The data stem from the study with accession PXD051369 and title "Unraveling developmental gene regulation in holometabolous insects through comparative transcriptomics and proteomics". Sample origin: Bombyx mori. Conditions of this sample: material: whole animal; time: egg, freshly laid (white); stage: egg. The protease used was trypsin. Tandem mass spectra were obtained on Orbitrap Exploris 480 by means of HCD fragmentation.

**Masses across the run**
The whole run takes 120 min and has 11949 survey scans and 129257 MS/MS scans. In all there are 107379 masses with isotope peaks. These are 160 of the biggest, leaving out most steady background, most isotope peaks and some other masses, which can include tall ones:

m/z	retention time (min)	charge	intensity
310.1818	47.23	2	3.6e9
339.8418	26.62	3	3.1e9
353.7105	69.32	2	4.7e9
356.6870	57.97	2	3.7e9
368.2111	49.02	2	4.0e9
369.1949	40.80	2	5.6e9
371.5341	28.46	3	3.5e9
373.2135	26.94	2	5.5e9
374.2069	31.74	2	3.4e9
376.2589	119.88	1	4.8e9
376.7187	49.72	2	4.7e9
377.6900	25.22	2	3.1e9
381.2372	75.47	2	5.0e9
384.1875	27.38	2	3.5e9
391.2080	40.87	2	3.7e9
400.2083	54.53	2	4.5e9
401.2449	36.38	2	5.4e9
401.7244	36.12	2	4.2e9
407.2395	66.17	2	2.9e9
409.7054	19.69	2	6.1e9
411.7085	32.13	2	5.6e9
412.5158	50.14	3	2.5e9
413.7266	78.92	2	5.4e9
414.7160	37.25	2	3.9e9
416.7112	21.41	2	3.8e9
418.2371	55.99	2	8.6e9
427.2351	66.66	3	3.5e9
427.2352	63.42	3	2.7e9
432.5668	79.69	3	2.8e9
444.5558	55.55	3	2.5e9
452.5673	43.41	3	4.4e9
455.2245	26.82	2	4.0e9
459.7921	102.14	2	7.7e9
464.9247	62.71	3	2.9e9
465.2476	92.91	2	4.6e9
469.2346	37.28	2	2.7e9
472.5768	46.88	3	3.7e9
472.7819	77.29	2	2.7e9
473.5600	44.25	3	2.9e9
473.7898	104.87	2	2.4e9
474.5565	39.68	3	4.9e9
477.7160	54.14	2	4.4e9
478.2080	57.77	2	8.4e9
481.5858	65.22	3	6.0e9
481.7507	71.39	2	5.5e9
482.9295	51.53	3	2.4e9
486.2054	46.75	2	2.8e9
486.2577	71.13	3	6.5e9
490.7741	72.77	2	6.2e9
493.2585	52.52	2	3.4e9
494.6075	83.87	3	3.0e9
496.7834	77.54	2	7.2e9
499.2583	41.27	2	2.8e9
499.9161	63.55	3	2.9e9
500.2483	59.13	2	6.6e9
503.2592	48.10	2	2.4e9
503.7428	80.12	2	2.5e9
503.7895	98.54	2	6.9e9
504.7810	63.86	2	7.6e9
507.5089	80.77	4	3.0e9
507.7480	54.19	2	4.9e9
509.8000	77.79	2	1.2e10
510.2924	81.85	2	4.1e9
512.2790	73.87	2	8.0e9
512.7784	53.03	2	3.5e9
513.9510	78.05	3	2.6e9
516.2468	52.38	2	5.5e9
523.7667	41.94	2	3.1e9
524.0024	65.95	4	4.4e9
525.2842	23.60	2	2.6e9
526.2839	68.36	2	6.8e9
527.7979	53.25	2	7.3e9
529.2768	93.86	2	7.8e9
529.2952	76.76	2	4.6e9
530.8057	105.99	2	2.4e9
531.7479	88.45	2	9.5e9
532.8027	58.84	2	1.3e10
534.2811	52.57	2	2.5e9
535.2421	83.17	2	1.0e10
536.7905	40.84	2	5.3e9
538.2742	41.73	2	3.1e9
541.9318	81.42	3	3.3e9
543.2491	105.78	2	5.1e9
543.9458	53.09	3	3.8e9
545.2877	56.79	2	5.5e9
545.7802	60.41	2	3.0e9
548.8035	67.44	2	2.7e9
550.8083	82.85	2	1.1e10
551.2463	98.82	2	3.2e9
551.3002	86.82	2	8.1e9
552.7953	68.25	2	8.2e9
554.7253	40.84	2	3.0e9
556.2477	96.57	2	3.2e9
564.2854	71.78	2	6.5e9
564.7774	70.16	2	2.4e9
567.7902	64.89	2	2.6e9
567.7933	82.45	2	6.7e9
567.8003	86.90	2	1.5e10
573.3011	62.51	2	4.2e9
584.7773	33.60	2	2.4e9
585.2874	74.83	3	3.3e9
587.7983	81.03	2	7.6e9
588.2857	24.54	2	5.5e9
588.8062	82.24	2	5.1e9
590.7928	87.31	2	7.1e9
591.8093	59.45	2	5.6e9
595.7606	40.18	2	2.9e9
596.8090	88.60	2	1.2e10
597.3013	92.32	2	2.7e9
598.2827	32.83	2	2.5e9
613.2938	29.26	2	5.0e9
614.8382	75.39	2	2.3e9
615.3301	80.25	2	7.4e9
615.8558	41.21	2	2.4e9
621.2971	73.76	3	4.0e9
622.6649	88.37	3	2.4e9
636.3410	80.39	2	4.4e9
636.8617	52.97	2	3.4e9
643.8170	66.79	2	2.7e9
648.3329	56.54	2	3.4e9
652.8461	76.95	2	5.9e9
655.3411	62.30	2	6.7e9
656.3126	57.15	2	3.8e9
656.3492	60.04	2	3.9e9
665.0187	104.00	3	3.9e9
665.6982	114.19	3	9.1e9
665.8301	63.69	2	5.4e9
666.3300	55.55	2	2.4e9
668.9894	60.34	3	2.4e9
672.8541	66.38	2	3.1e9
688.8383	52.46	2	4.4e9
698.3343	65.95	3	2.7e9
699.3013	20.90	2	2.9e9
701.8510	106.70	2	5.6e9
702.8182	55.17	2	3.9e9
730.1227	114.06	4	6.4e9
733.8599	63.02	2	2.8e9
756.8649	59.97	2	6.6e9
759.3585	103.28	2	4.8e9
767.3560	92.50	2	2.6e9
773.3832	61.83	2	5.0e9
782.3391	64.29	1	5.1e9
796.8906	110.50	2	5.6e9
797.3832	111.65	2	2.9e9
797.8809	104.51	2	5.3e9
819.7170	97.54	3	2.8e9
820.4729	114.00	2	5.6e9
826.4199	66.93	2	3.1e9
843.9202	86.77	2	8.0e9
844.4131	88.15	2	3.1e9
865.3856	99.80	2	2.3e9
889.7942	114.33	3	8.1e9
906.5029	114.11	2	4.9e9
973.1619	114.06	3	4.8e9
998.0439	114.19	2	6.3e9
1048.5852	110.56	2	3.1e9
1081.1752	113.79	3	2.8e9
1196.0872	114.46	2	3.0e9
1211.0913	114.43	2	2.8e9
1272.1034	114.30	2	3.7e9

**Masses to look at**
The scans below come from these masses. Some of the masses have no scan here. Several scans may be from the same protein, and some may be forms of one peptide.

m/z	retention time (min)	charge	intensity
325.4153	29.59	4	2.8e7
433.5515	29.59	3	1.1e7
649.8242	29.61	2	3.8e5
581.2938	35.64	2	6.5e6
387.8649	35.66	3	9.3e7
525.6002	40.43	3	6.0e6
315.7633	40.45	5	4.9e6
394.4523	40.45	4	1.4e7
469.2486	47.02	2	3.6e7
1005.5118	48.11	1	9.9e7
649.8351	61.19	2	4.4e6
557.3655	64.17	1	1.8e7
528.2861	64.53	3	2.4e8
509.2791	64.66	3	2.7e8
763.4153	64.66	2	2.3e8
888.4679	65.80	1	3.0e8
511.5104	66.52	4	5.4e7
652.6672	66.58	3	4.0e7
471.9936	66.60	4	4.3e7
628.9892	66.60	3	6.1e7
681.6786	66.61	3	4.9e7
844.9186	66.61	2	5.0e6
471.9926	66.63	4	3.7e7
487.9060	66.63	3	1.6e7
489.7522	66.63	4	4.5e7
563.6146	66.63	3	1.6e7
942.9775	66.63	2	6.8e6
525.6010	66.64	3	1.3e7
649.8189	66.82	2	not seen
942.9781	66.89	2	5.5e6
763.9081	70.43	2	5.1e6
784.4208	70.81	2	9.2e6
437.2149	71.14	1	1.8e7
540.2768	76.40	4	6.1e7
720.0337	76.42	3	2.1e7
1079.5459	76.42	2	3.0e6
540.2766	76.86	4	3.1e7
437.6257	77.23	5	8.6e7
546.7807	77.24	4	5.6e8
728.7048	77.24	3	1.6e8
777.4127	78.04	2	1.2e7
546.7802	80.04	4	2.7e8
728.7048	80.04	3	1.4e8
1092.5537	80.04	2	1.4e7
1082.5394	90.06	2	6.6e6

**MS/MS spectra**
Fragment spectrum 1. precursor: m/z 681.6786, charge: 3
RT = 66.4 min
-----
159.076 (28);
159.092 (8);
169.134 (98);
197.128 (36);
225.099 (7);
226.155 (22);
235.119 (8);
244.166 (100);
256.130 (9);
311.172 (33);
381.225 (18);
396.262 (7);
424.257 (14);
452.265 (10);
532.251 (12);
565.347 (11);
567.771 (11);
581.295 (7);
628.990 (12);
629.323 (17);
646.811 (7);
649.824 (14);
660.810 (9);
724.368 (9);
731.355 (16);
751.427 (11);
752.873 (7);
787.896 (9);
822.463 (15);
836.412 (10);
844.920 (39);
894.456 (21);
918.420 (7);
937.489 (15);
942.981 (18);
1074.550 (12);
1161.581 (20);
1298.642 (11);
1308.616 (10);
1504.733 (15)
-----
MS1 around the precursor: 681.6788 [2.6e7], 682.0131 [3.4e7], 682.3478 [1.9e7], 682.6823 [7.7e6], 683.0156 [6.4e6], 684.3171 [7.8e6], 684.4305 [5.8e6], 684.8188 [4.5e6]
Explained peaks:
y2+	244.166
y3+	381.225
y4+	452.265
y5+	565.347
y6+	751.427
y7+	822.463
y8+	937.489
y9+	1074.550
y10+	1161.581
y10++	581.295
y11+	1298.642
y11++	649.824
y12++	731.355
y13++	787.896
y14++	844.920
y15++	894.456
y16++	942.981
y16+++	628.990
b2+	159.076
b3+	256.130
b12++	646.811
y2-H2O+	226.155
y14-NH3++	836.412
internal PV-CO	169.134
internal PV	197.128
internal HS	225.099
internal HP	235.119
internal PVN	311.172
internal PVNL	424.257
imm(W)	159.092
y16+++ isotope	629.323
Possible identities:
#1 SAPVNLYHSHDAWLAHPK 0.99

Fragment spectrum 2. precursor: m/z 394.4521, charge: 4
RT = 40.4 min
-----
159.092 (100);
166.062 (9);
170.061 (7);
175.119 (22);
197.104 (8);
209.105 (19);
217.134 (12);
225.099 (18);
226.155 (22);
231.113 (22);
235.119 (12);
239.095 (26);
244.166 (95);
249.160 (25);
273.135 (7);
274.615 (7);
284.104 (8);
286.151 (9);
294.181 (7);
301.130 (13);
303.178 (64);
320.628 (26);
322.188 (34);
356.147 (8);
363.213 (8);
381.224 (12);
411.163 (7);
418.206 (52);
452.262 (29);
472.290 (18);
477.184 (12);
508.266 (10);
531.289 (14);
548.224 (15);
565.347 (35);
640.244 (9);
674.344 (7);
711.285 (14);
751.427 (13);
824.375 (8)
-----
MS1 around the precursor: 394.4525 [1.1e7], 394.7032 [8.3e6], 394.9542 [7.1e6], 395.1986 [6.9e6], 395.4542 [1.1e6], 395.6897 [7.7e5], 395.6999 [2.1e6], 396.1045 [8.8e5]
Against scan 1, this peptide measures about 468.23 Da lighter. The peaks in common include scan 1's y2+, y3+, y4+, y5+ and y6+.
Explained peaks:
y2+	244.166
y3+	381.224
y4+	452.262
y5+	565.347
y6+	751.427
b7+	824.375
y2-H2O+	226.155
y3-H2O+	363.213
a2+	249.160
internal LAH	322.188
internal SHDA	411.163
internal HSHD	477.184
internal WLAH	508.266
imm(W)	159.092
Possible identities:
#1 LYHSHDAWLAHPK 0.90

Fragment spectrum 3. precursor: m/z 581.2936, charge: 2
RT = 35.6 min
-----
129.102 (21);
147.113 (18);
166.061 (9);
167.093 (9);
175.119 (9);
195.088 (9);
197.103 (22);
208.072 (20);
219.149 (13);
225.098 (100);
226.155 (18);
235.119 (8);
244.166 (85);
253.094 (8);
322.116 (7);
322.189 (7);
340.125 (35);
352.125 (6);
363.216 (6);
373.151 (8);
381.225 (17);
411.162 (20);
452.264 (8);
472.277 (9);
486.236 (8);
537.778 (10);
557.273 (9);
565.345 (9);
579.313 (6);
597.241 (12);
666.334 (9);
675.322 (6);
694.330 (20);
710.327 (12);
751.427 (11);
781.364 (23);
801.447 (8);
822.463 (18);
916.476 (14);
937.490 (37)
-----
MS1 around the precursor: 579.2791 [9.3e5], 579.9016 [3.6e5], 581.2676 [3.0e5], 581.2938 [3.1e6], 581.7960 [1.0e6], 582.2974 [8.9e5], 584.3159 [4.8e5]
Relative to scan 2, the neutral mass is about 413.21 Da lighter. Recurring here: that scan's y2+, y3+, y4+, y5+ and y6+. Moved by the same mass: scan 2's b7+ to 411.162 (b4+ here).
Explained peaks:
y1+	147.113
y2+	244.166
y3+	381.225
y4+	452.264
y5+	565.345
y6+	751.427
y7+	822.463
y8+	937.490
y9++	537.778
b2+	225.098
b3+	340.125
b4+	411.162
b5+	597.241
b6+	710.327
b7+	781.364
y1-H2O+	129.102
y2-H2O+	226.155
y3-H2O+	363.216
b3-H2O+	322.116
a2+	197.103
internal HP	235.119
internal HD	253.094
internal LAH	322.189
internal DAW	373.151
internal DAWL	486.236
Possible identities:
#1 SHDAWLAHPK 0.99

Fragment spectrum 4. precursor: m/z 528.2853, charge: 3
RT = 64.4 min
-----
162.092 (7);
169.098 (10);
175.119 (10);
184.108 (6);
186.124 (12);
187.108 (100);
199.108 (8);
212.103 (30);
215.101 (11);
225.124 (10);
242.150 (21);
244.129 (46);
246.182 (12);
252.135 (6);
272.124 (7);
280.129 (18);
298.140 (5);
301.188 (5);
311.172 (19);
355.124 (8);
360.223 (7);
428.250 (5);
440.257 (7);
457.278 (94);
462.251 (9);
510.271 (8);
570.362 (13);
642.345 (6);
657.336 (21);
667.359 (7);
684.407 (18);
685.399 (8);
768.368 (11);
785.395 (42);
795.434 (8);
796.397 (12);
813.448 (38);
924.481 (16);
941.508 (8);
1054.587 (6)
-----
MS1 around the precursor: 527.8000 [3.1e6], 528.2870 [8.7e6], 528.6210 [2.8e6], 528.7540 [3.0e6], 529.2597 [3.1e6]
Explained peaks:
y2+	246.182
y3+	360.223
y4+	457.278
y5+	570.362
y6+	684.407
y7+	813.448
y8+	941.508
y9+	1054.587
b2+	272.124
b5+	642.345
y4-NH3+	440.257
y7-H2O+	795.434
y8-NH3+	924.481
y8-H2O++	462.251
a2+	244.129
internal PN-CO	184.108
internal PN	212.103
internal LQ	242.150
internal PNV	311.172
Possible identities:
#1 [Carbamidomethyl]-DVEKLQENLPNVK 0.35
#2 DVEK[Carbamidomethyl]LQENLPNVK 0.30
#3 D[Carbamidomethyl]VEKLQENLPNVK 0.05
#4 other 0.30
The fragments leave the site open.

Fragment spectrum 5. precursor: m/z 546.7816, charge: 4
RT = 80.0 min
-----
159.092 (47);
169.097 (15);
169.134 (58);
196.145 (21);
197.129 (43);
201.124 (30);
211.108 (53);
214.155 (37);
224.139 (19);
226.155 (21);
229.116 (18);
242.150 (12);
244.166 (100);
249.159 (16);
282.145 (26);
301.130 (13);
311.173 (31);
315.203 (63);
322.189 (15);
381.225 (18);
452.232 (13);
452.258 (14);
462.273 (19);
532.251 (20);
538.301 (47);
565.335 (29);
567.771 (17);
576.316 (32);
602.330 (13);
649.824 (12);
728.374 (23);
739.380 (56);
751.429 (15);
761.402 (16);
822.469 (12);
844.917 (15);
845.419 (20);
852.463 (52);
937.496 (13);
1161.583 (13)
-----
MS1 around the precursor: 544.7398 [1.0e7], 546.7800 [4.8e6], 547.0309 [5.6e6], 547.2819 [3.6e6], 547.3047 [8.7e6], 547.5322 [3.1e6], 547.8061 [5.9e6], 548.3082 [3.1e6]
Relative to scan 1, the neutral mass is about 141.08 Da heavier. Shared peaks include scan 1's y4+, y5+, y6+, y7+, y8+, y10+, y11++ and y14++.
Explained peaks:
y2+	244.166
y3+	381.225
y4+	452.258
y5+	565.335
y6+	751.429
y7+	822.469
y8+	937.496
y10+	1161.583
y11++	649.824
y14++	844.917
b2+	229.116
y2-H2O+	226.155
b2-H2O+	211.108
b3-H2O+	282.145
a2+	201.124
internal PVN	311.173
internal LAH	322.189
imm(W)	159.092
y14++ isotope	845.419
Possible identities:
#1 [Acetyl]-VSAPVNLYHSHDAWLAHPK 0.85
#2 other 0.15

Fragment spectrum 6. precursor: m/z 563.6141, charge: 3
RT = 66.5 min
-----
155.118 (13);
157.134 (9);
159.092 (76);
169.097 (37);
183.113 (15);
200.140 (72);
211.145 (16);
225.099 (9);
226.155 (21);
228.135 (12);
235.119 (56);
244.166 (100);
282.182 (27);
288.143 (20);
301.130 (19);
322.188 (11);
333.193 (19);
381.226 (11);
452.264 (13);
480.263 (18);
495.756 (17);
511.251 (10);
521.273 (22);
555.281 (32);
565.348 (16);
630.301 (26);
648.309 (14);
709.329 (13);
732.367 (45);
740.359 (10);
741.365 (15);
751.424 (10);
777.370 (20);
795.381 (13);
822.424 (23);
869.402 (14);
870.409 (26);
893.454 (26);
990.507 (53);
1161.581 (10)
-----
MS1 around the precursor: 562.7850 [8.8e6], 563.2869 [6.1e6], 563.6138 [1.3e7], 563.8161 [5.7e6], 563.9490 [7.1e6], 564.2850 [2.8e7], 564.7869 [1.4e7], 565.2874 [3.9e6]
Against scan 2, this peptide measures about 114.04 Da heavier. Recurring here: scan 2's y2+, y3+, y4+, y5+ and y6+.
Explained peaks:
y2+	244.166
y3+	381.226
y4+	452.264
y5+	565.348
y6+	751.424
y10+	1161.581
b2+	228.135
y2-H2O+	226.155
a2+	200.140
internal LAH	322.188
imm(W)	159.092
Possible identities:
#1 NLYHSHDAWLAHPK 0.99

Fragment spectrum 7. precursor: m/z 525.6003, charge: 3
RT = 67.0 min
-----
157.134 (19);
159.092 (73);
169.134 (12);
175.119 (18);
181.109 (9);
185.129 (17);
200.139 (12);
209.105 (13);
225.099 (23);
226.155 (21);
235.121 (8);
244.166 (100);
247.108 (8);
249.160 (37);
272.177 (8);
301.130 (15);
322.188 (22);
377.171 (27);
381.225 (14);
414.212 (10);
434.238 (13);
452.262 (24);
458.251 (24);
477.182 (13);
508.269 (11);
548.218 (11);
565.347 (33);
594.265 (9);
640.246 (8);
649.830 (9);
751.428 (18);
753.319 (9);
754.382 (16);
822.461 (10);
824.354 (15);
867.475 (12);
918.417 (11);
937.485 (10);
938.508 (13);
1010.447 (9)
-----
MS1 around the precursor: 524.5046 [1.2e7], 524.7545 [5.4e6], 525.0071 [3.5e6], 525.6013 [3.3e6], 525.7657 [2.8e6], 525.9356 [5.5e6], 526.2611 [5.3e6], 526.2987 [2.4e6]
The same neutral mass as scan 2, in a different charge state, but 27 min later. Shared peaks include scan 2's y2+, y3+, y4+, y5+ and y6+.
Explained peaks:
y2+	244.166
y3+	381.225
y4+	452.262
y5+	565.347
y6+	751.428
y7+	822.461
y8+	937.485
y11++	649.830
b3+	414.212
b6++	377.171
b8+	1010.447
y2-H2O+	226.155
a2+	249.160
internal LA-CO	157.134
internal AH-CO	181.109
internal LA	185.129
internal AH	209.105
internal HS	225.099
internal HP	235.121
internal YH	301.130
internal LAH	322.188
internal HSHD	477.182
internal WLAH	508.269
imm(W)	159.092
Possible identities:
#1 LYHSHDAWLAHPK 0.99

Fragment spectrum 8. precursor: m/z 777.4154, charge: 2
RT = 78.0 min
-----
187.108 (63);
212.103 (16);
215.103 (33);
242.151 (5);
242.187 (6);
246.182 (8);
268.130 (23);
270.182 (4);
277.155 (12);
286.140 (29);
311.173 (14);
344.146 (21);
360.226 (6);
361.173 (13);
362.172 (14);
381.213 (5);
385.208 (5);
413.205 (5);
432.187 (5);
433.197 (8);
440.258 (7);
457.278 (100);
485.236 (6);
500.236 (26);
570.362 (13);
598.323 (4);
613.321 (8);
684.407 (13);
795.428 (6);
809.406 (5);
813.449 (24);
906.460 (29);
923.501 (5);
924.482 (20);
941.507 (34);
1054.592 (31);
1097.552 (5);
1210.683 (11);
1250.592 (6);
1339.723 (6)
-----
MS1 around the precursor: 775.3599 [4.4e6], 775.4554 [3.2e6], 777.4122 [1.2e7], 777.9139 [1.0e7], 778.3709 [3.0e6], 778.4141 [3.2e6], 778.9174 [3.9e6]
Explained peaks:
y2+	246.182
y3+	360.226
y4+	457.278
y5+	570.362
y6+	684.407
y7+	813.449
y8+	941.507
y9+	1054.592
y10+	1210.683
y11+	1339.723
b2+	215.103
b3+	344.146
b4+	500.236
b5+	613.321
b9+	1097.552
y8-H2O+	923.501
y8-NH3+	924.482
a2+	187.108
internal PN	212.103
internal LQ	242.151
internal K[Formyl]L-CO	242.187
internal EK[Formyl]-H2O	268.130
internal K[Formyl]L	270.182
internal EK[Formyl]	286.140
internal PNV	311.173
internal VEK[Formyl]	385.208
internal LQEN	485.236
Possible identities:
#1 DVEK[Formyl]LQENLPNVK 0.90

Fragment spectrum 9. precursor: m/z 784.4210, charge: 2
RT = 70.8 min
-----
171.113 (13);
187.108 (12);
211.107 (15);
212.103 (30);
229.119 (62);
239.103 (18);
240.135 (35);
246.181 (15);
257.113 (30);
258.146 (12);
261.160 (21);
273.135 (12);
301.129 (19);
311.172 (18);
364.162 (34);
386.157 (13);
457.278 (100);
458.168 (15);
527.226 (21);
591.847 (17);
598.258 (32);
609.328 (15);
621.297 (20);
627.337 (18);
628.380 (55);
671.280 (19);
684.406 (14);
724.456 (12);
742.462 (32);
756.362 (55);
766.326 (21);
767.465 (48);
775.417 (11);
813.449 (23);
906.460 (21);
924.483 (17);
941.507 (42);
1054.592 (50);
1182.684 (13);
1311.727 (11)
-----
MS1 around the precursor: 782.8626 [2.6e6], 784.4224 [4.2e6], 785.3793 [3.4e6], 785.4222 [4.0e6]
Against scan 8, this peptide measures about 14.01 Da heavier. Shared peaks include that scan's y2+, y4+, y6+, y7+, y8+ and y9+. Shifted by that mass: that scan's b5+ to 627.337.
Explained peaks:
y2+	246.181
y4+	457.278
y6+	684.406
y7+	813.449
y8+	941.507
y9+	1054.592
y10+	1182.684
y10++	591.847
y11+	1311.727
b2+	257.113
b3+	386.157
b5+	627.337
y8-NH3+	924.483
b2-H2O+	239.103
b5-H2O+	609.328
a2+	229.119
parent-H2O++	775.417
internal PN	212.103
internal EK-H2O	240.135
internal EK	258.146
internal PNV	311.172
Possible identities:
#1 [Acetyl]-DVEKLQENLPNVK 0.85
#2 other 0.15

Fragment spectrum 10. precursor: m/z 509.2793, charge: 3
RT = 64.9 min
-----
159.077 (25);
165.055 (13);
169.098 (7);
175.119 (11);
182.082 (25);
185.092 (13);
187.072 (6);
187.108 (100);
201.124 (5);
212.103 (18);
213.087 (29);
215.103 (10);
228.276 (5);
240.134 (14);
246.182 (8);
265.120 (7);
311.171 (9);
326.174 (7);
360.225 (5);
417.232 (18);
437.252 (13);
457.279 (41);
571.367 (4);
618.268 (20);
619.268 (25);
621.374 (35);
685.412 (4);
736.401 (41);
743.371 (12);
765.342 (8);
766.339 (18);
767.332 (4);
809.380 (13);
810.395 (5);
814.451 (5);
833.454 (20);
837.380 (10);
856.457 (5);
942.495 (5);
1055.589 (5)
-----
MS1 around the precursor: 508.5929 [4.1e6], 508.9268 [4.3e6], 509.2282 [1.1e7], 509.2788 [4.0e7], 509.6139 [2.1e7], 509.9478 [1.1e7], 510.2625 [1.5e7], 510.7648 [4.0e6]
Against scan 8, this peptide measures about 28.00 Da lighter. The peaks in common include scan 8's b2+, y2+, y3+ and y4+.
Explained peaks:
y2+	246.182
y3+	360.225
y4+	457.279
b2+	215.103
a2+	187.108
internal PNV	311.171
Possible identities:
#1 DVEKLQENLPNVK 0.90
Probable co-eluting peptide: DAPDLAYVR, 2+, precursor 510.26. Ions: y1+ 175.119, b2+ 187.072, y3+ 437.252, y5+ 621.374, y6+ 736.401, y7+ 833.454

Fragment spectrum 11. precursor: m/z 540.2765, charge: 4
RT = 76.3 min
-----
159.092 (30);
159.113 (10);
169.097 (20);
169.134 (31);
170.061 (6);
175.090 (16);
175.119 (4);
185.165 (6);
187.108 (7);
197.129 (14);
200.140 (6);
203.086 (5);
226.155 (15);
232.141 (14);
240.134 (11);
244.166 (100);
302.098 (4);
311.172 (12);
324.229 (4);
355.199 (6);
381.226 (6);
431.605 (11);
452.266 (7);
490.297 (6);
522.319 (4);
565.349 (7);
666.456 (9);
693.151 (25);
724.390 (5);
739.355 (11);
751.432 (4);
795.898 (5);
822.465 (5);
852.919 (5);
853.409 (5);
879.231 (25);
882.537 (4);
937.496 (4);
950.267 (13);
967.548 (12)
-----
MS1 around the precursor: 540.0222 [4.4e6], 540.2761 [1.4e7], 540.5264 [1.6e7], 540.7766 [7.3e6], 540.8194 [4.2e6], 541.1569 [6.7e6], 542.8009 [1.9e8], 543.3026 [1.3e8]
Explained peaks:
y2+	244.166
y3+	381.226
y4+	452.266
y5+	565.349
y6+	751.432
y7+	822.465
y8+	937.496
y12++	739.355
y13++	795.898
y14++	852.919
b2+	187.108
b4+	355.199
y2-H2O+	226.155
b2-H2O+	169.097
b3-H2O+	240.134
a2+	159.113
internal PV-CO	169.134
internal PV	197.129
internal PVN	311.172
imm(W)	159.092
Possible identities:
#1 VSAPVNLYH[Oxidation]SHDAWLAHPK 0.35
#2 VSAPVNLYHSH[Oxidation]DAWLAHPK 0.35
#3 other 0.30
The fragments leave the site open.

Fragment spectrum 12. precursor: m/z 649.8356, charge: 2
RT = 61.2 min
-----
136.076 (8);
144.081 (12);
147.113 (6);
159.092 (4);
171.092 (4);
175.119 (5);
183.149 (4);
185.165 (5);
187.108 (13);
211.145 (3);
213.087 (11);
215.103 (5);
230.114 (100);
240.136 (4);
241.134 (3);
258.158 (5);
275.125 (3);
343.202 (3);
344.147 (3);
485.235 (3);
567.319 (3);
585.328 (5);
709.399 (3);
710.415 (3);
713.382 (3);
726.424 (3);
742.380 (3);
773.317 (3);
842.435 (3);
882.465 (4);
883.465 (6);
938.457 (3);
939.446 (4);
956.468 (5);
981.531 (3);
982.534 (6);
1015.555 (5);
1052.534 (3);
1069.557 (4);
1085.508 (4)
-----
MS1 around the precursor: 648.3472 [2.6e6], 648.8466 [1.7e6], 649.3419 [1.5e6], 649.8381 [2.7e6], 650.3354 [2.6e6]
Explained peaks:
y2+	230.114
y3+	343.202
b2+	215.103
b3+	344.147
b5+	585.328
b6+	713.382
b7+	842.435
b8+	956.468
b9+	1069.557
y2-NH3+	213.087
b5-H2O+	567.319
b8-H2O+	938.457
b8-NH3+	939.446
b9-NH3+	1052.534
a2+	187.108
internal LP-CO	183.149
internal LP	211.145
internal LQEN	485.235
Possible identities:
#1 DVEKLQENLPN 0.99

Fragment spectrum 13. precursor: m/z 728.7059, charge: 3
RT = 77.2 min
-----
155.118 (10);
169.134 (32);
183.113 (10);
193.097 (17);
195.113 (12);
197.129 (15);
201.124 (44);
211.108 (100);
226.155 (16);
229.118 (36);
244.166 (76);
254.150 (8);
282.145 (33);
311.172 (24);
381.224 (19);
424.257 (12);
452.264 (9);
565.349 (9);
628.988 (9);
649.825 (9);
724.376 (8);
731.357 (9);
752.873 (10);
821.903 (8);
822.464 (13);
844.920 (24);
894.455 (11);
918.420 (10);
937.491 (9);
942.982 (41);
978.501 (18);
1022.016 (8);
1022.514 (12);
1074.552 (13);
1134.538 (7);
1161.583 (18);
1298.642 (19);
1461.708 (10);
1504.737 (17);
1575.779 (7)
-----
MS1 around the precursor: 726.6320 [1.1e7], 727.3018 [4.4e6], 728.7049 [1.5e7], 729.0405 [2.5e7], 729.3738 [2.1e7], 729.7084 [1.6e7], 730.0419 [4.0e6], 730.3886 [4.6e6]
Same neutral mass as scan 5, at another charge, but 3 min earlier. Recurring here: that scan's y3+, y4+, y5+, y7+, y8+, y10+, y11++ and y14++.
Explained peaks:
y2+	244.166
y3+	381.224
y4+	452.264
y5+	565.349
y7+	822.464
y8+	937.491
y9+	1074.552
y10+	1161.583
y11+	1298.642
y11++	649.825
y12+	1461.708
y12++	731.357
y14++	844.920
y15++	894.455
y16++	942.982
y16+++	628.988
y17++	978.501
y18++	1022.016
b2+	229.118
y2-H2O+	226.155
b2-H2O+	211.108
b3-H2O+	282.145
a2+	201.124
internal PV-CO	169.134
internal PV	197.129
internal PVN	311.172
internal PVNL	424.257
internal PVNLYH	724.376
y18++ isotope	1022.514
Possible identities:
#1 [Acetyl]-VSAPVNLYHSHDAWLAHPK 0.85
#2 other 0.15

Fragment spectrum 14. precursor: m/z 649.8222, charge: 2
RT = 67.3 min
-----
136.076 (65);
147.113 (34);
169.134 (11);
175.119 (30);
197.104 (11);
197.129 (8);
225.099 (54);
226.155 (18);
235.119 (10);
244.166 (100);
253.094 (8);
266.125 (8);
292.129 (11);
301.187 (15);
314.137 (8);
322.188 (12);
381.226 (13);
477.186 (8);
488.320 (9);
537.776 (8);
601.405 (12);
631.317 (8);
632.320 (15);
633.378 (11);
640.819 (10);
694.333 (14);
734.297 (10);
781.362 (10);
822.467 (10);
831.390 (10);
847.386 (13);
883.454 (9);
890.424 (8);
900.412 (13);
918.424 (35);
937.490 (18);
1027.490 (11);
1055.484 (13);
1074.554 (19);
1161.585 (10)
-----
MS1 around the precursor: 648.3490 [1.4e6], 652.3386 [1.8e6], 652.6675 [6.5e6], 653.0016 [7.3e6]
Relative to scan 3, this peptide measures about 137.06 Da heavier. Shared peaks include scan 3's y1+, y2+, y3+, y7+, y8+ and y9++. Moved by the same mass: that scan's b3+ to 477.186 (b4+ here), b5+ to 734.297 (b6+ here), b6+ to 847.386 (b7+ here), b7+ to 918.424 (b8+ here).
Explained peaks:
y1+	147.113
y2+	244.166
y3+	381.226
y7+	822.467
y8+	937.490
y9+	1074.554
y9++	537.776
y10+	1161.585
b2+	225.099
b4+	477.186
b6+	734.297
b7+	847.386
b8+	918.424
b9+	1055.484
y2-H2O+	226.155
b8-H2O+	900.412
a2+	197.104
a8+	890.424
a9+	1027.490
parent-H2O++	640.819
internal HP	235.119
internal HD	253.094
internal LAH	322.188
Possible identities:
#1 HSHDAWLAHPK 0.99

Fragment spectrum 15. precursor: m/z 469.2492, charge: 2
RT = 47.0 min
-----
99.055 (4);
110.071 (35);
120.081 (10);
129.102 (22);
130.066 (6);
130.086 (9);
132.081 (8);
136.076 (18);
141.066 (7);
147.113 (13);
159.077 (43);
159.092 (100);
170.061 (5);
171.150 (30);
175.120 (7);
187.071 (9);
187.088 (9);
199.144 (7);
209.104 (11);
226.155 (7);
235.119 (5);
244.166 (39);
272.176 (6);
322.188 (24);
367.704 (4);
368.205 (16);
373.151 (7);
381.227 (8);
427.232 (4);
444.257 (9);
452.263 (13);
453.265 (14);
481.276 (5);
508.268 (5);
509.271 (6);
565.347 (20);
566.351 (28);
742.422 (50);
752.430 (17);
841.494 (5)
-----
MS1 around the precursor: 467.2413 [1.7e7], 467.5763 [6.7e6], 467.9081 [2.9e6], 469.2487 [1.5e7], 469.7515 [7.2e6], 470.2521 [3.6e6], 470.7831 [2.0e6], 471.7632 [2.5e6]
Against scan 3, the neutral mass is about 224.09 Da lighter. Recurring here: scan 3's y1+, y2+, y3+, y4+ and y5+. Shifted by that mass: scan 3's b4+ to 187.071 (b2+ here), b5+ to 373.151 (b3+ here).
Explained peaks:
y1+	147.113
y2+	244.166
y3+	381.227
y4+	452.263
y5+	565.347
b2+	187.071
b3+	373.151
y1-H2O+	129.102
y1-NH3+	130.086
y2-H2O+	226.155
y6-NH3++	367.704
a2+	159.077
internal AH	209.104
internal HP	235.119
internal LAH	322.188
internal WLAH	508.268
imm(H)	110.071
imm(W)	159.092
Possible identities:
#1 DAWLAHPK 0.99

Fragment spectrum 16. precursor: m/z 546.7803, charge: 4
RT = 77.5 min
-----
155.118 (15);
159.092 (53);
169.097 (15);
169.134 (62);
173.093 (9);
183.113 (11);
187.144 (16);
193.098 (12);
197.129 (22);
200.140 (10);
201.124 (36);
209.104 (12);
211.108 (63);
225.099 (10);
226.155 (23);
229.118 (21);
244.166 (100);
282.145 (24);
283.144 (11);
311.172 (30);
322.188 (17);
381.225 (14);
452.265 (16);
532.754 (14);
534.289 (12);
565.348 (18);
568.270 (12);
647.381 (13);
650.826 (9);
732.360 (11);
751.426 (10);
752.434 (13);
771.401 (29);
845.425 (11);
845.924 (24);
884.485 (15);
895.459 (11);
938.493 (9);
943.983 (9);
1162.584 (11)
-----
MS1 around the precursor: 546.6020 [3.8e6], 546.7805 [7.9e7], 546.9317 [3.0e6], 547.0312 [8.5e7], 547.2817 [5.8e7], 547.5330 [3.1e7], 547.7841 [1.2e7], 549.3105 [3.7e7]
Explained peaks:
y2+	244.166
y3+	381.225
y4+	452.265
y5+	565.348
y6+	751.426
b2+	229.118
y2-H2O+	226.155
b2-H2O+	211.108
b3-H2O+	282.145
a2+	201.124
internal AP	169.097
internal PV-CO	169.134
internal PV	197.129
internal AH	209.104
internal HS	225.099
internal PVN	311.172
internal LAH	322.188
imm(W)	159.092
Possible identities:
#1 [Acetyl]-VSAPVNLYHSHDAWLAHPK 0.40
#2 other 0.60

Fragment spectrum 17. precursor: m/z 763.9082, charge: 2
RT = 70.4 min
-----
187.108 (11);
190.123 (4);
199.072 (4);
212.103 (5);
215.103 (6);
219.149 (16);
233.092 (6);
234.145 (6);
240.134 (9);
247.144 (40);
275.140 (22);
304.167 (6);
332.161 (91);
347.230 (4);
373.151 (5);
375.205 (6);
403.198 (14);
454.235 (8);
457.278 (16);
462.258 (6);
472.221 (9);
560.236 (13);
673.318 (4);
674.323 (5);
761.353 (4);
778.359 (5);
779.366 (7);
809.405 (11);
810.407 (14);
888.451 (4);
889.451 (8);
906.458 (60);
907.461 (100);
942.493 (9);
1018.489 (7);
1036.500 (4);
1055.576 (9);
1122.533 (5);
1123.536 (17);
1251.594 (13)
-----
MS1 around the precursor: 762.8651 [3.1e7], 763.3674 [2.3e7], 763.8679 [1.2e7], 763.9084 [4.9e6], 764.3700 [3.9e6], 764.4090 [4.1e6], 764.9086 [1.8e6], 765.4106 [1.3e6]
Explained peaks:
y4+	457.278
y8+	942.493
y9+	1055.576
b2+	215.103
b4-H2O+	454.235
a2+	187.108
Possible identities:
#1 DVEKLQEN[Deamidated]LPNVK 0.40
#2 DVEKLQ[Deamidated]ENLPNVK 0.15
#3 other 0.45
The fragments leave the site open.

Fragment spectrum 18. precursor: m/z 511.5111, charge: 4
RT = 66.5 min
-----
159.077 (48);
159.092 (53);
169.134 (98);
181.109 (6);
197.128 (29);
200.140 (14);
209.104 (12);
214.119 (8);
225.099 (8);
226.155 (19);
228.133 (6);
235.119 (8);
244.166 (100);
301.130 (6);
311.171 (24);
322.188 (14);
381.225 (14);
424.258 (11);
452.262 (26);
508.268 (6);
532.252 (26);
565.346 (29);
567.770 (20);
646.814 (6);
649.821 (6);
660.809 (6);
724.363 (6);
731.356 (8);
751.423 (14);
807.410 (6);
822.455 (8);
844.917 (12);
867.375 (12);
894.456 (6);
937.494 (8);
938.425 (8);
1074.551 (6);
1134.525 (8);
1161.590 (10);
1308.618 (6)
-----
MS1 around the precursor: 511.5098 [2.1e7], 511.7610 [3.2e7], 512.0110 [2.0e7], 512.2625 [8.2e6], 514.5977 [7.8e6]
The same neutral mass as scan 1, at another charge and at about the same time. Shared peaks include that scan's y7+, y8+, y9+, y10+, y11++, y12++, y14++ and y15++.
Explained peaks:
y2+	244.166
y3+	381.225
y4+	452.262
y5+	565.346
y6+	751.423
y7+	822.455
y8+	937.494
y9+	1074.551
y10+	1161.590
y11++	649.821
y12++	731.356
y14++	844.917
y15++	894.456
b2+	159.077
b12++	646.814
y2-H2O+	226.155
a3+	228.133
internal PV-CO	169.134
internal AH-CO	181.109
internal PV	197.128
internal AH	209.104
internal VN	214.119
internal HS	225.099
internal HP	235.119
internal YH	301.130
internal PVN	311.171
internal LAH	322.188
internal PVNL	424.258
internal WLAH	508.268
imm(W)	159.092
Possible identities:
#1 SAPVNLYHSHDAWLAHPK 0.99

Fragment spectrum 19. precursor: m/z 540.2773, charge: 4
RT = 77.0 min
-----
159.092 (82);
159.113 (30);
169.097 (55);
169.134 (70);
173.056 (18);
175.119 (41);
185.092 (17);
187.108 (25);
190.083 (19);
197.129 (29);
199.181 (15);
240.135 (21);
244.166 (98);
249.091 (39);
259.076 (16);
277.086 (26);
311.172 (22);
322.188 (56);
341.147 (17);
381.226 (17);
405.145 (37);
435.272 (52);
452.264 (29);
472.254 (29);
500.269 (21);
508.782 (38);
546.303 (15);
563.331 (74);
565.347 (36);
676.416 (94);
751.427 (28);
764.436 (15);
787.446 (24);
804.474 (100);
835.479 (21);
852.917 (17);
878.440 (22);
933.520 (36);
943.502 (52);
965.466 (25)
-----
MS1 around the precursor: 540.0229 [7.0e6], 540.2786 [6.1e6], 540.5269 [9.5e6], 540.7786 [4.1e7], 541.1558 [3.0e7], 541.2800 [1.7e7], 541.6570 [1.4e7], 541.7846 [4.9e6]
Explained peaks:
y2+	244.166
y3+	381.226
y4+	452.264
y5+	565.347
y6+	751.427
y14++	852.917
b2+	187.108
b2-H2O+	169.097
b3-H2O+	240.135
a2+	159.113
internal PVN	311.172
internal LAH	322.188
imm(W)	159.092
Possible identities:
#1 VSAPVNLYHSH[Oxidation]DAWLAHPK 0.15
#2 VSAPVNLYH[Oxidation]SHDAWLAHPK 0.15
#3 other 0.70
The fragments leave the site open.

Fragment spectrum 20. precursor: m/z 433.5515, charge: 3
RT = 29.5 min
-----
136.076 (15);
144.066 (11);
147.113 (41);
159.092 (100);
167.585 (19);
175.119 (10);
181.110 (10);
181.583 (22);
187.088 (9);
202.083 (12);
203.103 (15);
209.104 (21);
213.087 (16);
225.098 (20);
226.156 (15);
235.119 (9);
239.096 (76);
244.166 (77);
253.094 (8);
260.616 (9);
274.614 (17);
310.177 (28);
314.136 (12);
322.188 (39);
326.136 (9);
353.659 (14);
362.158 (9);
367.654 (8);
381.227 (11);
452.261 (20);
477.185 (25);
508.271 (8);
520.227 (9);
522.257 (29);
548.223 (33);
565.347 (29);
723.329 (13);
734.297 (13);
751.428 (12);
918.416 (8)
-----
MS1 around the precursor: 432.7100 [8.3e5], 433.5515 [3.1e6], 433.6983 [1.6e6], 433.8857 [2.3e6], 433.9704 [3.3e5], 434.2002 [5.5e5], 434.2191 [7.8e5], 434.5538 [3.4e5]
Same neutral mass as scan 14, in a different charge state, but 38 min earlier. Recurring here: scan 14's b2+, b4+, b6+, b8+, y1+, y2+ and y3+.
Explained peaks:
y1+	147.113
y2+	244.166
y3+	381.227
y4+	452.261
y5+	565.347
y6+	751.428
b2+	225.098
b3+	362.158
b3++	181.583
b4+	477.185
b4++	239.096
b5+	548.223
b5++	274.614
b6+	734.297
b6++	367.654
b8+	918.416
y2-H2O+	226.156
a5+	520.227
internal AH-CO	181.110
internal AH	209.104
internal HP	235.119
internal HD	253.094
internal LAH	322.188
internal WLAH	508.271
imm(W)	159.092
Possible identities:
#1 HSHDAWLAHPK 0.99

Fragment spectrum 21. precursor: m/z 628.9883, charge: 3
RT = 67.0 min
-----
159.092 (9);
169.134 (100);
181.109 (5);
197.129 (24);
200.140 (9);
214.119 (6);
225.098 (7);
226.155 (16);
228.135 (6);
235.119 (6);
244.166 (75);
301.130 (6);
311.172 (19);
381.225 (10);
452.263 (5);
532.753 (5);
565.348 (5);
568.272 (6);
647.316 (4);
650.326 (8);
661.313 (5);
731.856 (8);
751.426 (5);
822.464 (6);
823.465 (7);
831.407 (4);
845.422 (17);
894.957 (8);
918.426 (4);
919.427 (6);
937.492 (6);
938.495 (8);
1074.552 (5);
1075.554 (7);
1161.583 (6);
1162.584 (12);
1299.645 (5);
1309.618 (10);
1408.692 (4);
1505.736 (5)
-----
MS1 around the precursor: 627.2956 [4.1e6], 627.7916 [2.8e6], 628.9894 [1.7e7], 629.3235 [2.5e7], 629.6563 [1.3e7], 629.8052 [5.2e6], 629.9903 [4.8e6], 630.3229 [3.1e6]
Compared with scan 1, the neutral mass is about 158.07 Da lighter. The two peak together, so the shorter may have broken off the longer in the ion source. Shared peaks include that scan's y3+, y4+, y5+, y6+, y7+, y8+, y9+ and y10+.
Explained peaks:
y2+	244.166
y3+	381.225
y4+	452.263
y5+	565.348
y6+	751.426
y7+	822.464
y8+	937.492
y9+	1074.552
y10+	1161.583
b2+	197.129
b3+	311.172
y2-H2O+	226.155
a2+	169.134
internal NL-CO	200.140
internal VN	214.119
internal HS	225.098
internal NL	228.135
internal HP	235.119
internal YH	301.130
imm(W)	159.092
y9+ isotope	1075.554
Possible identities:
#1 PVNLYHSHDAWLAHPK 0.99

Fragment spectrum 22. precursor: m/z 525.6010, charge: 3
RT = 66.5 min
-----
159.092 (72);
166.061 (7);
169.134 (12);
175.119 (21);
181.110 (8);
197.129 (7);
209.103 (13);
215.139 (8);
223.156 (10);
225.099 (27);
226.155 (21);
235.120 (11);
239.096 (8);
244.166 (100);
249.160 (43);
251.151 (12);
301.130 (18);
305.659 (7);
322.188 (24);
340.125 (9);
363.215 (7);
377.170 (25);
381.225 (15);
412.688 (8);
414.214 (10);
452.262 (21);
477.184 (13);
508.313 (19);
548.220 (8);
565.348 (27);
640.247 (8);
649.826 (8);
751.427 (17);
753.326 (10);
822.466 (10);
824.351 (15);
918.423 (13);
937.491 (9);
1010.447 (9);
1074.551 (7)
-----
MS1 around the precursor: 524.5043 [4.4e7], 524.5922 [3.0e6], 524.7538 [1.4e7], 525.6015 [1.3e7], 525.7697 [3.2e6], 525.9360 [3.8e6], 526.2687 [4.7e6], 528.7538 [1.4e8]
The same neutral mass as scan 2, at another charge, but 26 min later. The peaks in common include scan 2's y2+, y3+, y4+, y5+ and y6+.
Explained peaks:
y2+	244.166
y3+	381.225
y4+	452.262
y5+	565.348
y6+	751.427
y7+	822.466
y8+	937.491
y9+	1074.551
y11++	649.826
b3+	414.214
b6+	753.326
b6++	377.170
b7++	412.688
b8+	1010.447
y2-H2O+	226.155
y3-H2O+	363.215
a2+	249.160
internal AH-CO	181.110
internal AH	209.103
internal HS	225.099
internal HP	235.120
internal YH	301.130
internal LAH	322.188
internal SHD	340.125
internal HSHD	477.184
imm(W)	159.092
Possible identities:
#1 LYHSHDAWLAHPK 0.99

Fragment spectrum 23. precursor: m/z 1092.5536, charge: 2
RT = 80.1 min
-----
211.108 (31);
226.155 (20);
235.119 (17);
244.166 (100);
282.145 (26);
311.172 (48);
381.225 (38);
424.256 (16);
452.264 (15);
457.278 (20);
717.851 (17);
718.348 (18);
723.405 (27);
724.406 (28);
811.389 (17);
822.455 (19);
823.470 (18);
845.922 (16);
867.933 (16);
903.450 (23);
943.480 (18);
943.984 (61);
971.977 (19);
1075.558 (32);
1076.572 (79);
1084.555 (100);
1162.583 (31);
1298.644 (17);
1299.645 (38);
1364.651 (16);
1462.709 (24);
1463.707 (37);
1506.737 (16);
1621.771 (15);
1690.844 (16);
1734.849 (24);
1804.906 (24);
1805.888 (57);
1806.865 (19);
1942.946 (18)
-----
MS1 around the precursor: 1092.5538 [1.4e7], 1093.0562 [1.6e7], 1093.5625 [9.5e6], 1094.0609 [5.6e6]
Explained peaks:
y2+	244.166
y3+	381.225
y4+	452.264
y11+	1298.644
b7+	723.405
y2-H2O+	226.155
b2-H2O+	211.108
b3-H2O+	282.145
internal PVN	311.172
internal PVNL	424.256
Possible identities:
#1 [Acetyl]-VSAPVNLYHSHDAWLAHPK 0.35
#2 other 0.65

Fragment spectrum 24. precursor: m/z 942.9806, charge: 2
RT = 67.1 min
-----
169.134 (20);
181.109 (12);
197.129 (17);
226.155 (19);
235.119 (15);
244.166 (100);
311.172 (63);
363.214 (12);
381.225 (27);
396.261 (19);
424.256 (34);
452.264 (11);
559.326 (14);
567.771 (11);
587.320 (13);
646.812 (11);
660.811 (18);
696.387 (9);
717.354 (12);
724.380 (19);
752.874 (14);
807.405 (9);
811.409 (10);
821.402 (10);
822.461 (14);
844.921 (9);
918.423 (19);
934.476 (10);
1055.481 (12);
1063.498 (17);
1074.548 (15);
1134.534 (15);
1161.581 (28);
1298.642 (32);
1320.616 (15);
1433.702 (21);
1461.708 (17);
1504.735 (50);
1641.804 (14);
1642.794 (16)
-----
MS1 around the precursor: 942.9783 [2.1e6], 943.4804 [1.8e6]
Same neutral mass as scan 21, in a different charge state and at about the same time. The peaks in common include scan 21's b2+, b3+, y2+, y3+, y4+, y7+, y9+ and y10+.
Explained peaks:
y2+	244.166
y3+	381.225
y4+	452.264
y7+	822.461
y9+	1074.548
y10+	1161.581
y11+	1298.642
y12+	1461.708
y14++	844.921
b2+	197.129
b3+	311.172
b4+	424.256
b5+	587.320
b6+	724.380
b7+	811.409
b9+	1063.498
b10+	1134.534
b10++	567.771
b11+	1320.616
b11++	660.811
b12+	1433.702
b12++	717.354
b13+	1504.735
b13++	752.874
b14+	1641.804
b14++	821.402
y2-H2O+	226.155
y3-H2O+	363.214
a2+	169.134
a4+	396.261
a5+	559.326
a6+	696.387
parent-NH3++	934.476
internal HP	235.119
b14+ isotope	1642.794
Possible identities:
#1 PVNLYHSHDAWLAHPK 0.99

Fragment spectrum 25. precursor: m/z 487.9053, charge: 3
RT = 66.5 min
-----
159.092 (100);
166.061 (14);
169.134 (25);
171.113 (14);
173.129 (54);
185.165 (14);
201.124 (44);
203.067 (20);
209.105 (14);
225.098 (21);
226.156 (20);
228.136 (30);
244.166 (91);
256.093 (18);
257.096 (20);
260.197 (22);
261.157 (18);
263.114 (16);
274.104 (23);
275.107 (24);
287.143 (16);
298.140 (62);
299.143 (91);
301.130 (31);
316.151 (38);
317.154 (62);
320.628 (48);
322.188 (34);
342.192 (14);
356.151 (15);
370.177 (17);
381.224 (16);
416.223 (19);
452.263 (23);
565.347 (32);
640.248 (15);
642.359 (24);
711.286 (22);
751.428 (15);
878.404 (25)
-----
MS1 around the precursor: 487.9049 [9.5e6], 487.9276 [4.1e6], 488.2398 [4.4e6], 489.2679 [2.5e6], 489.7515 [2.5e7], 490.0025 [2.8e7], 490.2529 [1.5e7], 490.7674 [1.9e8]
Compared with scan 7, the neutral mass is about 113.08 Da lighter. The two peak together, so the shorter may have broken off the longer in the ion source. Shared peaks include scan 7's y2+, y3+, y4+, y5+ and y6+. Shifted by that mass, divided by the ion's charge: scan 7's b3+ to 301.130 (b2+ here), b6++ to 320.628 (b5++ here).
Explained peaks:
y2+	244.166
y3+	381.224
y4+	452.263
y5+	565.347
y6+	751.428
b2+	301.130
b4++	263.114
b5+	640.248
b5++	320.628
b6+	711.286
b6++	356.151
y2-H2O+	226.156
internal LAH	322.188
imm(W)	159.092
Possible identities:
#1 YHSHDAWLAHPK 0.99

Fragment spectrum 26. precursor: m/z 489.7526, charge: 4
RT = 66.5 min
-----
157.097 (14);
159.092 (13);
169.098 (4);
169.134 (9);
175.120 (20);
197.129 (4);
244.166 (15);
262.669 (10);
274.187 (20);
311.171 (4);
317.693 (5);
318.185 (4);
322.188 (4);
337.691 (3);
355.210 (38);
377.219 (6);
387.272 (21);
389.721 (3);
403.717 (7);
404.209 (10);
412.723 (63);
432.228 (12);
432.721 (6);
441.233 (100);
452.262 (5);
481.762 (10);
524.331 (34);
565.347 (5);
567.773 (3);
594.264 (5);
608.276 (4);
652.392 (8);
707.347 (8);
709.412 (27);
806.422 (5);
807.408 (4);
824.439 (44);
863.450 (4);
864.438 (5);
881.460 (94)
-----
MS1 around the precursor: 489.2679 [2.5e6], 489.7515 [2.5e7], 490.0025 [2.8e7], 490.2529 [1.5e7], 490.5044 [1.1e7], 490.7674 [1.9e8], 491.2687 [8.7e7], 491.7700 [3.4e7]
Against scan 21, this peptide measures about 71.04 Da heavier. The two peak together, so the shorter may have broken off the longer in the ion source. The peaks in common include scan 21's y2+, y4+ and y5+.
Explained peaks:
y2+	244.166
y4+	452.262
y5+	565.347
b2+	169.098
b10++	567.773
b8-H2O+	864.438
b8-H2O++	432.721
imm(W)	159.092
Possible identities:
#1 APVNLYHSHDAWLAHPK 0.85
#2 other 0.15

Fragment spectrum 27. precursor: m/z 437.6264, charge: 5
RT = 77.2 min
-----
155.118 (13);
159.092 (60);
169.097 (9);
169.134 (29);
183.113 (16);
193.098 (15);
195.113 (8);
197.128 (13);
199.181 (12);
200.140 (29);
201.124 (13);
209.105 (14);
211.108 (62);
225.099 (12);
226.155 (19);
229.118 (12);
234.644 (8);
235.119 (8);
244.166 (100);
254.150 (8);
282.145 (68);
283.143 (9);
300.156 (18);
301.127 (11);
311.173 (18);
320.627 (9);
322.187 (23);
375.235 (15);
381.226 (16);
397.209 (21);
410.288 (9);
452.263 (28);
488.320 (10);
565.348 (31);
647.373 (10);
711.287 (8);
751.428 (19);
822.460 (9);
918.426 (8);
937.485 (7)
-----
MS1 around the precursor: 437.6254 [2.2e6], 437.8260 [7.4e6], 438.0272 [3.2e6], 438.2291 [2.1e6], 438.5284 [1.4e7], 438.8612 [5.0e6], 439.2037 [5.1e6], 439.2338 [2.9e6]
Same neutral mass as scan 13, in a different charge state and at about the same time. Shared peaks include that scan's b2+, y2+, y3+, y4+, y5+, y7+ and y8+.
Explained peaks:
y2+	244.166
y3+	381.226
y4+	452.263
y5+	565.348
y6+	751.428
y7+	822.460
y8+	937.485
b2+	229.118
b3+	300.156
b4+	397.209
y2-H2O+	226.155
b2-H2O+	211.108
b3-H2O+	282.145
a2+	201.124
internal AP	169.097
internal PV-CO	169.134
internal PV	197.128
internal AH	209.105
internal HS	225.099
internal HP	235.119
internal YH	301.127
internal PVN	311.173
internal LAH	322.187
imm(W)	159.092
Possible identities:
#1 [Acetyl]-VSAPVNLYHSHDAWLAHPK 0.90

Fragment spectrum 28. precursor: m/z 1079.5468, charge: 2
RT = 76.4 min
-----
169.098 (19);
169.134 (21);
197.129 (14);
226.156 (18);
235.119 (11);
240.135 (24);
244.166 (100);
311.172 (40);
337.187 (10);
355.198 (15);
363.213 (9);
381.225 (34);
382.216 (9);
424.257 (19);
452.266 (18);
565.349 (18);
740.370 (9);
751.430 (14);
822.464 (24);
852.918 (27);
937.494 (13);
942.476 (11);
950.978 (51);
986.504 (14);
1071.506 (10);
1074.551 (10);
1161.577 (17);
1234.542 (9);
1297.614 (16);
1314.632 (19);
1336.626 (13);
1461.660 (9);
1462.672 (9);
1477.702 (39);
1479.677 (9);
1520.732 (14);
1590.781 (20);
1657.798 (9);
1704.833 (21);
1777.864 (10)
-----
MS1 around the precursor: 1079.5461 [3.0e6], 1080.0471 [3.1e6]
Compared with scan 27, this peptide measures about 26.02 Da lighter. Shared peaks include scan 27's y2+, y3+, y4+, y5+, y6+, y7+ and y8+.
Explained peaks:
y2+	244.166
y3+	381.225
y4+	452.266
y5+	565.349
y6+	751.430
y7+	822.464
y8+	937.494
y9+	1074.551
y10+	1161.577
y11+	1314.632
y12+	1477.702
y13+	1590.781
y14+	1704.833
y14++	852.918
y16++	950.978
y17++	986.504
b4+	355.198
b12+	1336.626
b16+	1777.864
y2-H2O+	226.156
y3-H2O+	363.213
y11-NH3+	1297.614
y16-NH3++	942.476
b2-H2O+	169.098
b3-H2O+	240.135
b4-H2O+	337.187
internal PV-CO	169.134
internal PV	197.129
internal HP	235.119
internal PVN	311.172
internal PVNL	424.257
internal PVNLYH[Oxidation]	740.370
Possible identities:
#1 VSAPVNLYH[Oxidation]SHDAWLAHPK 0.90

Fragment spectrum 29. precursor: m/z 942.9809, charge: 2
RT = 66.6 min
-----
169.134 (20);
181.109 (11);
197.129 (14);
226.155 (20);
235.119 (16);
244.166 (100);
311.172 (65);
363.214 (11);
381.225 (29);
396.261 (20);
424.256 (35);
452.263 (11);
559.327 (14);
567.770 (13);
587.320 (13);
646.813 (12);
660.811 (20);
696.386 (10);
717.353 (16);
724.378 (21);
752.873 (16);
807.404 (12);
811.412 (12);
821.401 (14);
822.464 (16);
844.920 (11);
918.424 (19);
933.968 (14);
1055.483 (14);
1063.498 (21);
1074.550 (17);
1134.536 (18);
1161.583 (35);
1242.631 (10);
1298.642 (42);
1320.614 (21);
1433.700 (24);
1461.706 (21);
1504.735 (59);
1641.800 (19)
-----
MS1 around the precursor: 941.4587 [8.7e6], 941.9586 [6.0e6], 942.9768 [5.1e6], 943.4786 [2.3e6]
Same precursor as scan 24. Recurring here: that scan's y3+, y4+, y7+, y9+, y10+, y11+, y12+ and y14++.
Explained peaks:
y2+	244.166
y3+	381.225
y4+	452.263
y7+	822.464
y9+	1074.550
y10+	1161.583
y11+	1298.642
y12+	1461.706
y14++	844.920
b2+	197.129
b3+	311.172
b4+	424.256
b5+	587.320
b6+	724.378
b7+	811.412
b9+	1063.498
b10+	1134.536
b10++	567.770
b11+	1320.614
b11++	660.811
b12+	1433.700
b12++	717.353
b13+	1504.735
b13++	752.873
b14+	1641.800
b14++	821.401
y2-H2O+	226.155
y3-H2O+	363.214
a2+	169.134
a4+	396.261
a5+	559.327
a6+	696.386
parent-H2O++	933.968
internal HP	235.119
Possible identities:
#1 PVNLYHSHDAWLAHPK 0.99

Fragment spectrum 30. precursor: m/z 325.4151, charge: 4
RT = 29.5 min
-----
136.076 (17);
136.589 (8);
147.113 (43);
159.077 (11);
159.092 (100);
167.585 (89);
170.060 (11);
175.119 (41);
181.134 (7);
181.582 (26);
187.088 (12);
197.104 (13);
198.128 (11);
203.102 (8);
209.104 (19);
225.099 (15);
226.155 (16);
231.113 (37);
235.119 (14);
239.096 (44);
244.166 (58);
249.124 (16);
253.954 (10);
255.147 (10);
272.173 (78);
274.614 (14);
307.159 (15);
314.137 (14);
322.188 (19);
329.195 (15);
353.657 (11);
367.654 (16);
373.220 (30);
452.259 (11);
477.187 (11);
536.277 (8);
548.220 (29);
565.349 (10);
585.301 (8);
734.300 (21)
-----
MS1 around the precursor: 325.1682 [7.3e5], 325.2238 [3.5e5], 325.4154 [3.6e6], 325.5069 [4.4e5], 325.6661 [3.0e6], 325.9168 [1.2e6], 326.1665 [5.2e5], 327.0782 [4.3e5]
The same neutral mass as scan 20, at another charge and at about the same time. Recurring here: scan 20's b5+, b5++, b6+, b6++, y1+, y2+, y4+ and y5+.
Explained peaks:
y1+	147.113
y2+	244.166
y4+	452.259
y5+	565.349
b2+	225.099
b3++	181.582
b4+	477.187
b4++	239.096
b5+	548.220
b5++	274.614
b6+	734.300
b6++	367.654
y2-H2O+	226.155
a2+	197.104
internal AH	209.104
internal HP	235.119
internal LAH	322.188
imm(W)	159.092
Possible identities:
#1 HSHDAWLAHPK 0.99

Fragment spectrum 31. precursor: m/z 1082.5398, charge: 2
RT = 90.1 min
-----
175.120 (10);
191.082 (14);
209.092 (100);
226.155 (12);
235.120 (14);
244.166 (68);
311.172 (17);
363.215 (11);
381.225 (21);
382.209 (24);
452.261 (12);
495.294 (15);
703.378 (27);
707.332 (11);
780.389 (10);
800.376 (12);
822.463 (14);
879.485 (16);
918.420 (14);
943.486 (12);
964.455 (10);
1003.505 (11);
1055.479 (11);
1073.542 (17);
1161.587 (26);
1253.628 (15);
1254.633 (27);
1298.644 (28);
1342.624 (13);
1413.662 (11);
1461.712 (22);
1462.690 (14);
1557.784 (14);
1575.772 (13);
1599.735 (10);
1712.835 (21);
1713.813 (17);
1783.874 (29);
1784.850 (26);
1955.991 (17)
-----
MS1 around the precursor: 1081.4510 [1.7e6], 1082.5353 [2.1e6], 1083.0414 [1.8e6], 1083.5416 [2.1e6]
Explained peaks: none
Possible identities: unidentified

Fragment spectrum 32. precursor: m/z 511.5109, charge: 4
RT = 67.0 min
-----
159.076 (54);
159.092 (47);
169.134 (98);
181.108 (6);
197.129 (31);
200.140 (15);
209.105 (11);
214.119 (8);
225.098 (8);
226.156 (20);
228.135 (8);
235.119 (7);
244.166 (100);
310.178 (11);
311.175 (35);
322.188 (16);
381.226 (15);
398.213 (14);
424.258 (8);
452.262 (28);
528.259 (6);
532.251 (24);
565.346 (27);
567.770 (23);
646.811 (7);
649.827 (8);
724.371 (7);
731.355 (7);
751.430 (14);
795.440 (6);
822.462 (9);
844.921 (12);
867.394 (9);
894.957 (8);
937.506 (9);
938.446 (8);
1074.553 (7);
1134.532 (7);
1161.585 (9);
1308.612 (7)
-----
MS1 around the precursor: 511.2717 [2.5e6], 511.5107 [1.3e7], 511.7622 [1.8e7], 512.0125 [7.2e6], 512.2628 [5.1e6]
The same neutral mass as scan 1, at another charge. Shared peaks include that scan's y6+, y7+, y8+, y9+, y10+, y11++, y12++ and y14++.
Explained peaks:
y2+	244.166
y3+	381.226
y4+	452.262
y5+	565.346
y6+	751.430
y7+	822.462
y8+	937.506
y9+	1074.553
y10+	1161.585
y11++	649.827
y12++	731.355
y14++	844.921
b2+	159.076
b12++	646.811
y2-H2O+	226.156
a3+	228.135
internal PV-CO	169.134
internal AH-CO	181.108
internal PV	197.129
internal AH	209.105
internal VN	214.119
internal HS	225.098
internal HP	235.119
internal PVN	311.175
internal LAH	322.188
internal PVNL	424.258
internal NLYH	528.259
imm(W)	159.092
Possible identities:
#1 SAPVNLYHSHDAWLAHPK 0.99

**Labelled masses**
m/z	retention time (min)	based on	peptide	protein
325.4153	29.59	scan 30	HSHDAWLAHPK	Egg-specific protein (Q17219)
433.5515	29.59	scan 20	HSHDAWLAHPK	Egg-specific protein (Q17219)
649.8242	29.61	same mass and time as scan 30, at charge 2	HSHDAWLAHPK	Egg-specific protein (Q17219)
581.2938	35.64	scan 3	SHDAWLAHPK	Egg-specific protein (Q17219)
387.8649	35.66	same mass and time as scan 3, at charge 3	SHDAWLAHPK	Egg-specific protein (Q17219)
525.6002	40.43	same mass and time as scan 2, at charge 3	LYHSHDAWLAHPK	Egg-specific protein (Q17219)
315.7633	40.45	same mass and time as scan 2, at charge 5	LYHSHDAWLAHPK	Egg-specific protein (Q17219)
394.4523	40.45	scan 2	LYHSHDAWLAHPK	Egg-specific protein (Q17219)
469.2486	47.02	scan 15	DAWLAHPK	Egg-specific protein (Q17219)
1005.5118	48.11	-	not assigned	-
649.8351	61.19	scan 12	DVEKLQENLPN	Egg-specific protein (Q17219)
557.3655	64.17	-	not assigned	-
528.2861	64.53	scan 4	[Carbamidomethyl]-DVEKLQENLPNVK (only a guess)	Egg-specific protein (Q17219), if the peptide is right
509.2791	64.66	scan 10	DVEKLQENLPNVK	Egg-specific protein (Q17219)
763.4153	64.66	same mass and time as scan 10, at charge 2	DVEKLQENLPNVK	Egg-specific protein (Q17219)
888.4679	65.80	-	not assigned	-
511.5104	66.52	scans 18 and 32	SAPVNLYHSHDAWLAHPK	Egg-specific protein (Q17219)
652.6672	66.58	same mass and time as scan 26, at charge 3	APVNLYHSHDAWLAHPK	Egg-specific protein (Q17219)
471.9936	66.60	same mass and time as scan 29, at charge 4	PVNLYHSHDAWLAHPK	Egg-specific protein (Q17219)
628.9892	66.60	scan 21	PVNLYHSHDAWLAHPK	Egg-specific protein (Q17219)
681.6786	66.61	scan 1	SAPVNLYHSHDAWLAHPK	Egg-specific protein (Q17219)
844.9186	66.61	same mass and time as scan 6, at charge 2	NLYHSHDAWLAHPK	Egg-specific protein (Q17219)
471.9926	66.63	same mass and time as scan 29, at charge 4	PVNLYHSHDAWLAHPK	Egg-specific protein (Q17219)
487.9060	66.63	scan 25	YHSHDAWLAHPK	Egg-specific protein (Q17219)
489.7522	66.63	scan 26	APVNLYHSHDAWLAHPK	Egg-specific protein (Q17219)
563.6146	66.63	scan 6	NLYHSHDAWLAHPK	Egg-specific protein (Q17219)
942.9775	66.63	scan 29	PVNLYHSHDAWLAHPK	Egg-specific protein (Q17219)
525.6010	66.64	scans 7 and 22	LYHSHDAWLAHPK	Egg-specific protein (Q17219)
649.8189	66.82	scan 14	HSHDAWLAHPK	Egg-specific protein (Q17219)
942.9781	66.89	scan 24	PVNLYHSHDAWLAHPK	Egg-specific protein (Q17219)
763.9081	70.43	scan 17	DVEKLQEN[Deamidated]LPNVK (only a guess)	Egg-specific protein (Q17219), if the peptide is right
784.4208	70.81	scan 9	[Acetyl]-DVEKLQENLPNVK	Egg-specific protein (Q17219)
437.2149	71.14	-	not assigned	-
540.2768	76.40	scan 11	VSAPVNLYH[Oxidation]SHDAWLAHPK (only a guess)	Egg-specific protein (Q17219), if the peptide is right
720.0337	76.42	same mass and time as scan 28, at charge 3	VSAPVNLYH[Oxidation]SHDAWLAHPK	Egg-specific protein (Q17219)
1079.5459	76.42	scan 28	VSAPVNLYH[Oxidation]SHDAWLAHPK	Egg-specific protein (Q17219)
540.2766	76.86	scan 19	VSAPVNLYHSH[Oxidation]DAWLAHPK (only a guess)	Egg-specific protein (Q17219), if the peptide is right
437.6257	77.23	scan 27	[Acetyl]-VSAPVNLYHSHDAWLAHPK	Egg-specific protein (Q17219)
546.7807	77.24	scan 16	[Acetyl]-VSAPVNLYHSHDAWLAHPK (only a guess)	Egg-specific protein (Q17219), if the peptide is right
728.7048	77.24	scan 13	[Acetyl]-VSAPVNLYHSHDAWLAHPK	Egg-specific protein (Q17219)
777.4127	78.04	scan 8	DVEK[Formyl]LQENLPNVK	Egg-specific protein (Q17219)
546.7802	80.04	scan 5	[Acetyl]-VSAPVNLYHSHDAWLAHPK	Egg-specific protein (Q17219)
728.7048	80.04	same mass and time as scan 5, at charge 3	[Acetyl]-VSAPVNLYHSHDAWLAHPK	Egg-specific protein (Q17219)
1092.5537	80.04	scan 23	[Acetyl]-VSAPVNLYHSHDAWLAHPK (only a guess)	Egg-specific protein (Q17219), if the peptide is right
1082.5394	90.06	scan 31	not assigned	-

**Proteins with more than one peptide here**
- Scans 1, 2, 3, 5, 6, 7, 8, 9, 10, 12, 13, 14, 15, 18, 20, 21, 22, 24, 25, 26, 27, 28, 29, 30 and 32: 12 peptides of Egg-specific protein (693022, Q17219). These scans cover residues 490-521 of its 559 residues. Scans 4, 11, 16, 17, 19 and 23 may belong here too.